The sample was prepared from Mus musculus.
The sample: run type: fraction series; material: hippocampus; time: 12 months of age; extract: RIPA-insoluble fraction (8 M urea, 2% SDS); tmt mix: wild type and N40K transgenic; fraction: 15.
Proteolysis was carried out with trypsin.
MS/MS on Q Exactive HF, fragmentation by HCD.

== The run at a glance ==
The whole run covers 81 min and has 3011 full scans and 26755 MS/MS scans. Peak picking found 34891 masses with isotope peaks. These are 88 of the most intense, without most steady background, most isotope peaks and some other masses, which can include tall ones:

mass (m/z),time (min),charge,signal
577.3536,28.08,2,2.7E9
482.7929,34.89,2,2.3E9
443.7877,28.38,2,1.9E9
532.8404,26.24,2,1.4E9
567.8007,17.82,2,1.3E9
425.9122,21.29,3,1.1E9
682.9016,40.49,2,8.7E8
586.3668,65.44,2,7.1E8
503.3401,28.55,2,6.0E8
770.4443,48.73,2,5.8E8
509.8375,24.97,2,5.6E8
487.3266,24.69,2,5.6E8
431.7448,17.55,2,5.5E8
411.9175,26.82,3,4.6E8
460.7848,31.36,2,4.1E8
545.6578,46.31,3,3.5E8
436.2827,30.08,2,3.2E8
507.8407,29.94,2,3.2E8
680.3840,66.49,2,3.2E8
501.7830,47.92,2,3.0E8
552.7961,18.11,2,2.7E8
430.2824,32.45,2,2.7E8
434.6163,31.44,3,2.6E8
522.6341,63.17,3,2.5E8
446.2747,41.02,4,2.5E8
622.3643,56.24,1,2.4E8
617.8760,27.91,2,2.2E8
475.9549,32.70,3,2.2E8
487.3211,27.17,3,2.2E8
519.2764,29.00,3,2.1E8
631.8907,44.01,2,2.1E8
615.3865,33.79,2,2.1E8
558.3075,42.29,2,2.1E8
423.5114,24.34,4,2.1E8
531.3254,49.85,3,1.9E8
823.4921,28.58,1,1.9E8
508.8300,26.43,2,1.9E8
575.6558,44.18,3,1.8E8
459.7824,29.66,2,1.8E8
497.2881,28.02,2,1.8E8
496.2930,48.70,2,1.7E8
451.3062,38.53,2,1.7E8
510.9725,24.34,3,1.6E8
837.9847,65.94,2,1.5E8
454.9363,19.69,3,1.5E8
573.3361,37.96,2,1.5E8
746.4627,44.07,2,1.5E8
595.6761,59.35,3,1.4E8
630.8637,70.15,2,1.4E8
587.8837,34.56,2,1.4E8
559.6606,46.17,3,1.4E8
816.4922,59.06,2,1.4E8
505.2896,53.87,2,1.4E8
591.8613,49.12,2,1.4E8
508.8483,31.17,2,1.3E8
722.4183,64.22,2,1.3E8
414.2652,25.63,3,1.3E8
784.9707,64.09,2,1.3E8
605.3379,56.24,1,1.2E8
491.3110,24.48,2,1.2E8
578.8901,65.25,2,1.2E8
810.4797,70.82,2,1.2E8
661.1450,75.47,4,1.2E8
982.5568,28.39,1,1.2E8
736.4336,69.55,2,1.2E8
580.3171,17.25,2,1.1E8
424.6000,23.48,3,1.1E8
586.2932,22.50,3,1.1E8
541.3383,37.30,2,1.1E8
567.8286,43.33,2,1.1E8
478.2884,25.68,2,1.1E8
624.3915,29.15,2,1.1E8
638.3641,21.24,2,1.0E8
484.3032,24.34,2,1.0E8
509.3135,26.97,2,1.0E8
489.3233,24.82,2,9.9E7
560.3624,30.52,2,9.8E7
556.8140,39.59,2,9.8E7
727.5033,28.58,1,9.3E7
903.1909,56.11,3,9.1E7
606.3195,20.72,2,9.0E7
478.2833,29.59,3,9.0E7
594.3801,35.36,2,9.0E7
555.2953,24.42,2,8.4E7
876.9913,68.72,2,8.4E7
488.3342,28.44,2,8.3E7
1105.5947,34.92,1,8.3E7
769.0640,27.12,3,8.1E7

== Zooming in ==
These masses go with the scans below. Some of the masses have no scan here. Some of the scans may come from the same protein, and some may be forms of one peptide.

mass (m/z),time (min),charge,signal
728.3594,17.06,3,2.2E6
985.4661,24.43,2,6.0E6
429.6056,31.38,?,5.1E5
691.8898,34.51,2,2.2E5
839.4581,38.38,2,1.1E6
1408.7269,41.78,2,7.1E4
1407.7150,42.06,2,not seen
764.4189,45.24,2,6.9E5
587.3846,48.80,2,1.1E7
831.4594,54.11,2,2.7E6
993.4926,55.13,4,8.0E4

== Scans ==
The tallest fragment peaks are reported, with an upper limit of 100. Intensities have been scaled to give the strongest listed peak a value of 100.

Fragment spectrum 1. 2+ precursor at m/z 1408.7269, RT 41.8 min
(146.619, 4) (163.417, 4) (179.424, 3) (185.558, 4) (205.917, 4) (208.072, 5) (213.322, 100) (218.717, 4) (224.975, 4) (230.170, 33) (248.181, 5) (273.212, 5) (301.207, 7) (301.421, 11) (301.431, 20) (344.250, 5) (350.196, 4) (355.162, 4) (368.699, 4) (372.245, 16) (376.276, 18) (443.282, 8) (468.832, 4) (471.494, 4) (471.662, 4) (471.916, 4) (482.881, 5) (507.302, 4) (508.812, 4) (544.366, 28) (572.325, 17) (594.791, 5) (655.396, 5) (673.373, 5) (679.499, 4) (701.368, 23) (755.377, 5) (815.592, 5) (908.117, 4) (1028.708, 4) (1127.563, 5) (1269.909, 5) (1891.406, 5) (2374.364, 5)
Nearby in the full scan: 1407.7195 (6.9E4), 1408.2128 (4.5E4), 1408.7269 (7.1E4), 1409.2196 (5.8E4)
Peak annotations:
cleaved tag 230.170
a1 273.212
b1 301.207
a2 344.250
int EPQ 355.162
b2 372.245
y1 376.276
b3 443.282
y3 544.366
b4 572.325
y4-NH3 655.396
a5 673.373
b5 701.368
Likeliest peptide: [TMT6plex]-AAAEEPQEAAAASDGTAESGVQPAK[TMT6plex] picked at isotope +2
Confidence: 90%

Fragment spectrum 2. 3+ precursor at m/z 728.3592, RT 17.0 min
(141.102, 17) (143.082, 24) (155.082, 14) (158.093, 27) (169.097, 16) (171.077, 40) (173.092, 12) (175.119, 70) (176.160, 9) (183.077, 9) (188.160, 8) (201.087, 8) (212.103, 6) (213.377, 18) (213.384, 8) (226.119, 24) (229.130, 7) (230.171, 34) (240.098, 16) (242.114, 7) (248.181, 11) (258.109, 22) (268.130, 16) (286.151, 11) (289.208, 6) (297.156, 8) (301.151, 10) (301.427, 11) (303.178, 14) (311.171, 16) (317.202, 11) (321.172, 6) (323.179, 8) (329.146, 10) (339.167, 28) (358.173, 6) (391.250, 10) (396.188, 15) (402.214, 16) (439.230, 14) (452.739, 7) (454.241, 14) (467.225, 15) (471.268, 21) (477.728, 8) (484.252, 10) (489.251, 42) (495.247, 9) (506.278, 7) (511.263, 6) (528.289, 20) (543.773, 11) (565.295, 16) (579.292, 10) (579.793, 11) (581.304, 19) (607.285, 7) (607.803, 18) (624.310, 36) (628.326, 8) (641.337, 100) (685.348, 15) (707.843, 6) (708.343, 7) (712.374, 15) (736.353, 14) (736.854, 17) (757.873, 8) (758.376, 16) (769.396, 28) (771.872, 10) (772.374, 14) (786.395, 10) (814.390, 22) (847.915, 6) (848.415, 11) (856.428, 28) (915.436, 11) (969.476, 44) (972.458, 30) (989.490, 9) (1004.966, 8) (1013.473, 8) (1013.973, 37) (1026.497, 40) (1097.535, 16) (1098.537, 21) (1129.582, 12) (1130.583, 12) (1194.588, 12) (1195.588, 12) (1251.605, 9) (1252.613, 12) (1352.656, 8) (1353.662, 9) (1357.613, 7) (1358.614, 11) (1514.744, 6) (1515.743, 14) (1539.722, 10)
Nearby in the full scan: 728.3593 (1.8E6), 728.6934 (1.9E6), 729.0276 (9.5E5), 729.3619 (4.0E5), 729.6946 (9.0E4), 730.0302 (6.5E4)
Peak annotations:
int PA-CO 141.102
int GP[Oxidation]-CO 143.082
int GP 155.082
y1-NH3 158.093
int PA 169.097
int GP[Oxidation] 171.077
int P[Oxidation]S-CO 173.092
y1 175.119
int P[Oxidation]S-H2O 183.077
int P[Oxidation]S 201.087
int GPA 226.119
y2-NH3 229.130
cleaved tag 230.171
int GP[Oxidation]S-H2O 240.098
int AGP[Oxidation] 242.114
int GP[Oxidation]S 258.109
int P[Oxidation]GP 268.130
y3-NH3 286.151
a1 289.208
int PAGA 297.156
y3 303.178
b1 317.202
y7++ 321.172
b4++ 323.179
int AGP[Oxidation]S 329.146
int PAGP[Oxidation] 339.167
int P[Oxidation]GPAG 396.188
y5-NH3 454.241
int P[Oxidation]GPAGA 467.225
y5 471.268
b3 489.251
b8++ 495.247
y6-NH3 511.263
y6 528.289
b9++ 543.773
b10++ 579.292
b10++ isotope 579.793
b11++ 607.803
y7-NH3 624.310
b4-NH3 628.326
y7 641.337
b5-NH3 685.348
b13++ 707.843
b13++ isotope 708.343
y8 712.374
b14++ 736.353
b14++ isotope 736.854
y9 769.396
b15++ 771.872
b15++ isotope 772.374
b6-NH3 814.390
y19++ 847.915
y19++ isotope 848.415
y10 856.428
b7-NH3 915.436
y11 969.476
b8-NH3 972.458
b8 989.490
y12 1026.497
y13 1097.535
y13 isotope 1098.537
y14 1194.588
y14 isotope 1195.588
y15 1251.605
y15 isotope 1252.613
y16 1352.656
y16 isotope 1353.662
Likeliest peptide: [TMT6plex]-SGDRGETGPAGP[Oxidation]SGAP[Oxidation]GPAGAR
Confidence: 90%

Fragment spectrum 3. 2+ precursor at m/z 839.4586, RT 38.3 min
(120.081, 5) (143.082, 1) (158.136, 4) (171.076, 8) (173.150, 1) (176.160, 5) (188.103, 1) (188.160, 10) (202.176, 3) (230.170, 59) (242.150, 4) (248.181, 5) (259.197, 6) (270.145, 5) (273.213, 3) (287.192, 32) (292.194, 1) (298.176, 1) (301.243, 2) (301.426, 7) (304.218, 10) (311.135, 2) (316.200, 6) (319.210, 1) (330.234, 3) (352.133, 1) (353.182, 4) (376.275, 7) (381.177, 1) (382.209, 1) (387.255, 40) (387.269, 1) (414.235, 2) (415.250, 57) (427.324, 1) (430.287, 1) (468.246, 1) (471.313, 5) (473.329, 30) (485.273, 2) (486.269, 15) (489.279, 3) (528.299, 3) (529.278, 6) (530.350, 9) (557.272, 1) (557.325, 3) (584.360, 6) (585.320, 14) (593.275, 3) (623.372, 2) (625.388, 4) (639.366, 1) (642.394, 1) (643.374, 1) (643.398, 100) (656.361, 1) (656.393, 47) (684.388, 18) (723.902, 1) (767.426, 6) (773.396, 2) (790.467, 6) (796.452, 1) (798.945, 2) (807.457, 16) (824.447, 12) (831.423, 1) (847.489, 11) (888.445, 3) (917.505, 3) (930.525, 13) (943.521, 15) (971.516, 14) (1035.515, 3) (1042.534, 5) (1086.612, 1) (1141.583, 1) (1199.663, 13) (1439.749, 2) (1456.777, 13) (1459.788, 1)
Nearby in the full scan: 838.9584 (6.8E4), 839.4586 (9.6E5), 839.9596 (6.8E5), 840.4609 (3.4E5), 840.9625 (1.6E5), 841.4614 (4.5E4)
Peak annotations:
Imm-F 120.081
int P[Oxidation]G-CO 143.082
int P[Oxidation]G 171.076
cleaved tag 230.170
a1 259.197
int P[Oxidation]GV 270.145
b1 287.192
int M[Oxidation]GF 352.133
y1 376.275
a2 387.255
b2 415.250
y2 473.329
b3 528.299
y3 530.350
a4 557.325
b4 585.320
y4-H2O 625.388
y4 643.398
a5 656.393
b5 684.388
b6-CH4SO 767.426
y5 790.467
precursor-CH4SO++ 807.457
b7-CH4SO 824.447
b6 831.423
y6 847.489
b7 888.445
y7-CH4SO 930.525
b8-CH4SO 971.516
b8 1035.515
y9-CH4SO 1086.612
b10-CH4SO 1141.583
y10-CH4SO 1199.663
Likeliest peptide: [TMT6plex]-GQP[Oxidation]GVM[Oxidation]GFP[Oxidation]GPK[TMT6plex]
Confidence: 90%

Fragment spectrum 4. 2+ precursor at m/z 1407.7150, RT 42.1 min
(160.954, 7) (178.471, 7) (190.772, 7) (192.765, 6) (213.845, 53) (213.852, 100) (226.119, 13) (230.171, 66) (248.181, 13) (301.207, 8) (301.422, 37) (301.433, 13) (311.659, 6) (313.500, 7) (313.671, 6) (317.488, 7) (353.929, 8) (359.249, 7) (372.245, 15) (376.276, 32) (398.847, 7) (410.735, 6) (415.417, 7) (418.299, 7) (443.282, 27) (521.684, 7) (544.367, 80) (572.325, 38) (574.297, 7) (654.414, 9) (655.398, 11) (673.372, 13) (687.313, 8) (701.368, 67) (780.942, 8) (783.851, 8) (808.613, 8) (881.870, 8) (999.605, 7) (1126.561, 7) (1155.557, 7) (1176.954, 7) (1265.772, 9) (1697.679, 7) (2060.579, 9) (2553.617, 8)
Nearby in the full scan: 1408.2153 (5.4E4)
Peak annotations:
cleaved tag 230.171
b1 301.207
y1-NH3 359.249
b2 372.245
y1 376.276
b3 443.282
y3 544.367
b4 572.325
y4-H2O 654.414
y4-NH3 655.398
a5 673.372
b5 701.368
b9 1126.561
Likeliest peptide: [TMT6plex]-AAAEEPQEAAAASDGTAESGVQPAK[TMT6plex]
Confidence: 90%

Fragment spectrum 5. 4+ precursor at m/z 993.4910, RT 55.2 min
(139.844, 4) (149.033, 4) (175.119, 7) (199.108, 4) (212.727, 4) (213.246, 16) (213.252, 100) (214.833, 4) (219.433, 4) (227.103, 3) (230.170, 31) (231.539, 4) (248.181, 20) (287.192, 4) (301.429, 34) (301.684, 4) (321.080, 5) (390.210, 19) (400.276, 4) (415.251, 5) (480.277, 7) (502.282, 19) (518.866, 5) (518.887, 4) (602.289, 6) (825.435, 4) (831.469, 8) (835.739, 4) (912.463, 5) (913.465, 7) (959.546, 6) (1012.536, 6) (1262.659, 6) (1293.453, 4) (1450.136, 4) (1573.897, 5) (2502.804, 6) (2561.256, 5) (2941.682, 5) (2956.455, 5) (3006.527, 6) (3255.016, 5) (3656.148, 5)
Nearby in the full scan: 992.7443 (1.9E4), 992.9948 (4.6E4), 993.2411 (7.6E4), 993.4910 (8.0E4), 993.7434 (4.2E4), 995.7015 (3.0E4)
Peak annotations:
y1 175.119
cleaved tag 230.170
b1 287.192
y3 390.210
b2 415.251
y6++ 480.277
b3 502.282
y5 602.289
b6 825.435
b7 912.463
b7 isotope 913.465
y6 959.546
Likeliest peptide: [TMT6plex]-GQSPPESVVPEESSDVREGC[Carbamidomethyl]LEAPQDK[TMT6plex]PDQSR picked at isotope +3
Confidence: 80%
Close rivals: [TMT6plex]-GQSPPESVVPEESSDVREGC[Carbamidomethyl]LEAPQ[Deamidated]DK[TMT6plex]PDQSR picked at isotope +2, probability 10%
Deamidation and a 13C precursor both add about 1 Da.

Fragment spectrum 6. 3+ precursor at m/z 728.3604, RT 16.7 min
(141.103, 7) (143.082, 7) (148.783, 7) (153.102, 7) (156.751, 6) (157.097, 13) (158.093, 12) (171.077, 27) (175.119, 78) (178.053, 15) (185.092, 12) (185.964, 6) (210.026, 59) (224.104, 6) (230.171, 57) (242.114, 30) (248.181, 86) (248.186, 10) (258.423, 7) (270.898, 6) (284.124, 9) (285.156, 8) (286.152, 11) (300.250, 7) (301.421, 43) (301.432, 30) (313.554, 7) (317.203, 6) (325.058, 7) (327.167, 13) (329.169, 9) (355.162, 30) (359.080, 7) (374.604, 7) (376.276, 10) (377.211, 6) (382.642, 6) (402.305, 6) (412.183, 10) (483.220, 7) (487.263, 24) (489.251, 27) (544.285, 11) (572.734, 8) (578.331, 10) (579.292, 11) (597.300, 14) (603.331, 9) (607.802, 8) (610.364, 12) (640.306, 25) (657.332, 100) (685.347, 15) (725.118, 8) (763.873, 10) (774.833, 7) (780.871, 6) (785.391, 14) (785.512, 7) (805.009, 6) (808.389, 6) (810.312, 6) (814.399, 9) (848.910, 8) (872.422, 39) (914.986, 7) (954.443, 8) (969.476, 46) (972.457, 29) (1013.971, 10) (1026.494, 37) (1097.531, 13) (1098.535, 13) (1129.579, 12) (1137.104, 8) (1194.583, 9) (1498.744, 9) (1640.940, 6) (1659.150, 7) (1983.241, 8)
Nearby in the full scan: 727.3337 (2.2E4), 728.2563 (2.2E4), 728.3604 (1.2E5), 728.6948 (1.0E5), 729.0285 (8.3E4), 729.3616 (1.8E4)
Same precursor as scan 2 and at about the same time. A modification may sit on another residue here, which would move the fragments between the two sites. Shared peaks include that scan's b3, b10++, b11++, y1, y11, y12, y13 and y14.
Peak annotations:
int P[Oxidation]G-CO 143.082
int PS-CO 157.097
y1-NH3 158.093
int P[Oxidation]G 171.077
y1 175.119
int PS 185.092
int GPS-H2O 224.104
cleaved tag 230.171
int GPS 242.114
int P[Oxidation]GP[Oxidation] 284.124
y3-NH3 286.152
b1 317.203
int TGPA 327.167
y7++ 329.169
int AP[Oxidation]GP[Oxidation] 355.162
int P[Oxidation]GP[Oxidation]AG 412.183
int PSGAP[Oxidation]G 483.220
y5 487.263
b3 489.251
y6 544.285
b10++ 579.292
b11++ 607.802
y7-NH3 640.306
y7 657.332
b5-NH3 685.347
b15++ 763.873
y9 785.391
b17++ 848.910
y10 872.422
y11 969.476
b8-NH3 972.457
y12 1026.494
y13 1097.531
y13 isotope 1098.535
y14 1194.583
Likeliest peptide: [TMT6plex]-SGDRGETGPAGPSGAP[Oxidation]GP[Oxidation]AGAR
Confidence: 75%
Close rivals: another sequence or form, probability 25%

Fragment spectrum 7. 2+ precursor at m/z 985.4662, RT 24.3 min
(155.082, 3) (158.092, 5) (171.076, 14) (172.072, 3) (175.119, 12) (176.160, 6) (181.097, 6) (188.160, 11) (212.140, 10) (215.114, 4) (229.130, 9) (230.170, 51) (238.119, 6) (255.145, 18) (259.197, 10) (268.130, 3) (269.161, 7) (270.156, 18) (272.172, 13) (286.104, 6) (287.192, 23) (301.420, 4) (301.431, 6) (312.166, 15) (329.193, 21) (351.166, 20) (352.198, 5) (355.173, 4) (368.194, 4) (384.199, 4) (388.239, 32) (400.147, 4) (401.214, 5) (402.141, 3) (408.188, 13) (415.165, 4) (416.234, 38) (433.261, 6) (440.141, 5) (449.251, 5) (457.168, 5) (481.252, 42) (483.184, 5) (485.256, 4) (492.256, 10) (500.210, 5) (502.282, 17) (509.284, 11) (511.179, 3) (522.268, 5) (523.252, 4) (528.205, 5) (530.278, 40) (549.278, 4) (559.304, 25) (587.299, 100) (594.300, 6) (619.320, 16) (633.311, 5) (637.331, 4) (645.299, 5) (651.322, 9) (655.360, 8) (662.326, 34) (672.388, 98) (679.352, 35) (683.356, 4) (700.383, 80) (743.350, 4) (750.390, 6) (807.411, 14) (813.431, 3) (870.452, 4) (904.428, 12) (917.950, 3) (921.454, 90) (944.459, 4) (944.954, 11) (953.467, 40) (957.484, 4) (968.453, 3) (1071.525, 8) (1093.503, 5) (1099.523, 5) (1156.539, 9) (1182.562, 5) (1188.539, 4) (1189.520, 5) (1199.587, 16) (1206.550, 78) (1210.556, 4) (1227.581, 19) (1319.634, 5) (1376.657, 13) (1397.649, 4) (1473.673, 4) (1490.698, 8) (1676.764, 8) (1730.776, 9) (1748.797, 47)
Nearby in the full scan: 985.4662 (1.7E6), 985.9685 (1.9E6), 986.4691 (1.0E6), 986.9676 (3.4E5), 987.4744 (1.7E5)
Peak annotations:
y1-NH3 158.092
y1 175.119
cleaved tag 230.170
y2-NH3 255.145
a1 259.197
int P[Oxidation]GP 268.130
y2 272.172
int P[Oxidation]GD 286.104
b1 287.192
y3-NH3 312.166
y3 329.193
a2 388.239
int P[Oxidation]GDN 400.147
int P[Oxidation]GPM[Oxidation] 415.165
b2 416.234
int P[Oxidation]GDNG 457.168
a3 502.282
y5-CH4SO 509.284
int P[Oxidation]GDNGA 528.205
b3 530.278
a4 559.304
b4 587.299
a5 672.388
y7-CH4SO 679.352
b5-NH3 683.356
b5 700.383
y7 743.350
y8-CH4SO 750.390
y9-CH4SO 807.411
b6 813.431
b7 870.452
y10-CH4SO 921.454
precursor-CH4SO++ 953.467
b8-NH3 968.453
a9 1071.525
y12-CH4SO 1093.503
b9 1099.523
b10 1156.539
a11 1199.587
y13-CH4SO 1206.550
b11-NH3 1210.556
b11 1227.581
y14-CH4SO 1319.634
y15-CH4SO 1376.657
b13 1397.649
y16-CH4SO 1490.698
Likeliest peptide: [TMT6plex]-GENGLP[Oxidation]GDNGAP[Oxidation]GPM[Oxidation]GPR
Confidence: 50%
Close rivals: [TMT6plex]-GENGLP[Oxidation]GDNGAP[Oxidation]GP[Oxidation]MGPR, probability 25%; another sequence or form, probability 25%
The peaks do not settle the modification site.

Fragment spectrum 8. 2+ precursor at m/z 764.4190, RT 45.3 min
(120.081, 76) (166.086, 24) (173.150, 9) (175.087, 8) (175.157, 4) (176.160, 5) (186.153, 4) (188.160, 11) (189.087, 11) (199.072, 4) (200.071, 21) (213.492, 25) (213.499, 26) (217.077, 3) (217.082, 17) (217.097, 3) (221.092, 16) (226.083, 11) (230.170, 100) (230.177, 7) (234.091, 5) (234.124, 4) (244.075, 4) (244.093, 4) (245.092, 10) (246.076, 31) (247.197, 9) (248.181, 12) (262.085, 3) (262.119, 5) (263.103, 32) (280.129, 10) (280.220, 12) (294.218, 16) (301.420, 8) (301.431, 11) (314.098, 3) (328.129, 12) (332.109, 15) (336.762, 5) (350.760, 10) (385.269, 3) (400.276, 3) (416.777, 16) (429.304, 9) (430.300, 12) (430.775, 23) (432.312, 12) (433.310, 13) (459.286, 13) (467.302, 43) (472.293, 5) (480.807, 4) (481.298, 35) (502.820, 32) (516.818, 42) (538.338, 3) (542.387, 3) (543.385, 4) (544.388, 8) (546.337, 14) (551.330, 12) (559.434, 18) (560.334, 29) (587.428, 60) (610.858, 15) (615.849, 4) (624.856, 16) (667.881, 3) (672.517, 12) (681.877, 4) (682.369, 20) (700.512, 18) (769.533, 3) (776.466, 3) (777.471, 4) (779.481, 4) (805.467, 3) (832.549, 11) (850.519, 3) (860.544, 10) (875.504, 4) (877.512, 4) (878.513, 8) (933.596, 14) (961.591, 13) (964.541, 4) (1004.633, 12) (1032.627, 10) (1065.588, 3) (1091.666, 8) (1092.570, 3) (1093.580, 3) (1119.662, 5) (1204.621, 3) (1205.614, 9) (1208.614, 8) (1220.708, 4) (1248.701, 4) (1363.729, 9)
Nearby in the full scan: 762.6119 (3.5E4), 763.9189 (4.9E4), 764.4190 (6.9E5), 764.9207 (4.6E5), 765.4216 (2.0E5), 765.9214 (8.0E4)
Peak annotations:
Imm-F 120.081
y1 166.086
cleaved tag 230.170
y2-H2O 262.119
y2-NH3 263.103
y2 280.129
b4-H2O++ 472.293
b4++ 481.298
b5++ 516.818
b6-H2O++ 551.330
a1 559.434
b6++ 560.334
b1 587.428
b7-H2O++ 615.849
b7++ 624.856
a2 672.517
b8++ 681.877
b2 700.512
a3 832.549
b3 860.544
a4 933.596
b4 961.591
a5 1004.633
b5 1032.627
a6 1091.666
b6 1119.662
a7 1220.708
b7 1248.701
Likeliest peptide: [TMT6plex]-K[TMT6plex]IC[Carbamidomethyl]TASENF
Confidence: 99%

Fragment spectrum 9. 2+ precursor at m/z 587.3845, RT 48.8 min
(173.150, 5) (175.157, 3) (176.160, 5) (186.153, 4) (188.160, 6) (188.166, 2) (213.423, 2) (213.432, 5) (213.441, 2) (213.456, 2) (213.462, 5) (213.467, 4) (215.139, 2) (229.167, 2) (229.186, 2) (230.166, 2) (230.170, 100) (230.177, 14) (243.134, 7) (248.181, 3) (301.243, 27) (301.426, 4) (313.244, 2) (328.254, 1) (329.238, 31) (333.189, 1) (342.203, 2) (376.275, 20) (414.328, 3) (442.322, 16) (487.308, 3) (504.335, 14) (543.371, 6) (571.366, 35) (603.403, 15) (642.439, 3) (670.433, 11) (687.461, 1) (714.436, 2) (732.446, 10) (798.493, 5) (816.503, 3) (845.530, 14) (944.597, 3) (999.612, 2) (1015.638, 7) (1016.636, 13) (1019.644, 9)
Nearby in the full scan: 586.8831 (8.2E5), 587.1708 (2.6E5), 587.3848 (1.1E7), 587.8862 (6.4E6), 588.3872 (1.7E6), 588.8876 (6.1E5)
Peak annotations:
cleaved tag 230.170
a1 301.243
b1 329.238
int ILD 342.203
y1 376.275
a2 414.328
b2 442.322
y3-NH3 487.308
y3 504.335
a4 642.439
b4 670.433
y5-H2O 714.436
y5 732.446
b6 798.493
y6 845.530
Likeliest peptide: [TMT6plex]-VILDGAK[TMT6plex]
Confidence: 35%
Close rivals: another sequence or form, probability 65%

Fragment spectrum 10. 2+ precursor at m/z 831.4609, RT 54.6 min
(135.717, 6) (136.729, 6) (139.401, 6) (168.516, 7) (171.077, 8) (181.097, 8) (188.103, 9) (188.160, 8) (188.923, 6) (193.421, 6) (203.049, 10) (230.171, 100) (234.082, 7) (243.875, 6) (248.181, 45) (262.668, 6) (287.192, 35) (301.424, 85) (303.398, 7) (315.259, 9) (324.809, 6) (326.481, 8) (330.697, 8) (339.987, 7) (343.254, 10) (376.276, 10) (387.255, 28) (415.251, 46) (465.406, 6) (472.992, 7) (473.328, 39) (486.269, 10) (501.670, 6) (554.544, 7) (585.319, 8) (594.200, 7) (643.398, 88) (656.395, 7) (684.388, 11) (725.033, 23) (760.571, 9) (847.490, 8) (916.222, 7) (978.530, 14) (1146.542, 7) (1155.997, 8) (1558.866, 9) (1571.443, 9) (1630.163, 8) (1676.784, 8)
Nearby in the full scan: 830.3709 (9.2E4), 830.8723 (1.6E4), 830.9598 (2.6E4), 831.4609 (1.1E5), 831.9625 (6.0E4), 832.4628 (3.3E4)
Relative to scan 3, this peptide measures about 16.00 Da lighter. Recurring here: scan 3's b1, b2, b4, b5, y1, y2, y4 and y6.
Peak annotations:
cleaved tag 230.171
b1 287.192
y1 376.276
a2 387.255
b2 415.251
y2 473.328
b4 585.319
y4 643.398
a5 656.395
b5 684.388
y6 847.490
y7 978.530
Likeliest peptide: [TMT6plex]-GQP[Oxidation]GVMGFP[Oxidation]GPK[TMT6plex]
Confidence: 75%
Close rivals: another sequence or form, probability 25%

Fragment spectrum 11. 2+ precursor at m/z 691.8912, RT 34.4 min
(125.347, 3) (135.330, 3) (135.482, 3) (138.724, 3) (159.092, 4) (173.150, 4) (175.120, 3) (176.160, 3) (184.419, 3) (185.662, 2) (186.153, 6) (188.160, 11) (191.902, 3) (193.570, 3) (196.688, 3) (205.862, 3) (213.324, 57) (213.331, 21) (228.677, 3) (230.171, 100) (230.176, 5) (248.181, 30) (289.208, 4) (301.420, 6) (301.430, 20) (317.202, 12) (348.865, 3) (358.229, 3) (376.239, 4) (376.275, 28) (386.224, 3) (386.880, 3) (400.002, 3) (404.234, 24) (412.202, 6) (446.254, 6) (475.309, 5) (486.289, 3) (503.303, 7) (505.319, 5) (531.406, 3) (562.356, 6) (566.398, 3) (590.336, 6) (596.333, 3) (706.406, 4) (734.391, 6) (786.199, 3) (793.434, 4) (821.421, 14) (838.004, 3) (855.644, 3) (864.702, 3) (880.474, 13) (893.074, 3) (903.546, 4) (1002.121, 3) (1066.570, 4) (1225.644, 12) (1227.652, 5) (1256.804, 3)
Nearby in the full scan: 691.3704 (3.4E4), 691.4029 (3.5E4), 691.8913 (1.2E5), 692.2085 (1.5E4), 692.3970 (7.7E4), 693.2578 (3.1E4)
Peak annotations:
Imm-W 159.092
cleaved tag 230.171
a1 289.208
b1 317.202
a2 376.239
y1 376.275
b2-H2O 386.224
b2 404.234
a3 475.309
b3 503.303
y2 562.356
b4 590.336
y4 706.406
b6 734.391
y5 793.434
b7 821.421
y6 880.474
y8 1066.570
Likeliest peptide: [TMT6plex]-SSVSSGSWK[TMT6plex]
Confidence: 99%

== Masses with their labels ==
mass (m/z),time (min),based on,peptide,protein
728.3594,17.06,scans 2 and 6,[TMT6plex]-SGDRGETGPAGP[Oxidation]SGAP[Oxidation]GPAGAR,Col3a1
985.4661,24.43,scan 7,[TMT6plex]-GENGLP[Oxidation]GDNGAP[Oxidation]GPM[Oxidation]GPR (uncertain),"Col3a1, if the peptide is right"
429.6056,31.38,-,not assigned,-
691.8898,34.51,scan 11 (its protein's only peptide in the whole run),[TMT6plex]-SSVSSGSWK[TMT6plex],Champ1 (rests on one peptide)
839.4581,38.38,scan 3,[TMT6plex]-GQP[Oxidation]GVM[Oxidation]GFP[Oxidation]GPK[TMT6plex],Col3a1 (or a close relative)
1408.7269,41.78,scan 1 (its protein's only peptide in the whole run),[TMT6plex]-AAAEEPQEAAAASDGTAESGVQPAK[TMT6plex] picked at isotope +2,Rpf1 (rests on one peptide)
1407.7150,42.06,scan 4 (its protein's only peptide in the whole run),[TMT6plex]-AAAEEPQEAAAASDGTAESGVQPAK[TMT6plex],Rpf1 (rests on one peptide)
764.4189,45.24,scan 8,[TMT6plex]-K[TMT6plex]IC[Carbamidomethyl]TASENF,Gpm6a
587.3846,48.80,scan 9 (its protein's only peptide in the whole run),[TMT6plex]-VILDGAK[TMT6plex] (only a guess),"Jag1, if the peptide is right (rests on one peptide)"
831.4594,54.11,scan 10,[TMT6plex]-GQP[Oxidation]GVMGFP[Oxidation]GPK[TMT6plex] (uncertain),"Col3a1 (or a close relative), if the peptide is right"
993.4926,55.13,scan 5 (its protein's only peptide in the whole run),[TMT6plex]-GQSPPESVVPEESSDVREGC[Carbamidomethyl]LEAPQDK[TMT6plex]PDQSR picked at isotope +3 (uncertain),Lmtk2 (rests on one peptide)

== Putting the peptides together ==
- Scans 2 and 3: 2 peptides of Collagen alpha-1(III) chain (Col3a1, P08121). These scans cover residues 572-583 and 1060-1081 of its 1464 residues. 1 of the peptides could also come from a close relative. Scans 6, 7 and 10 may belong here too.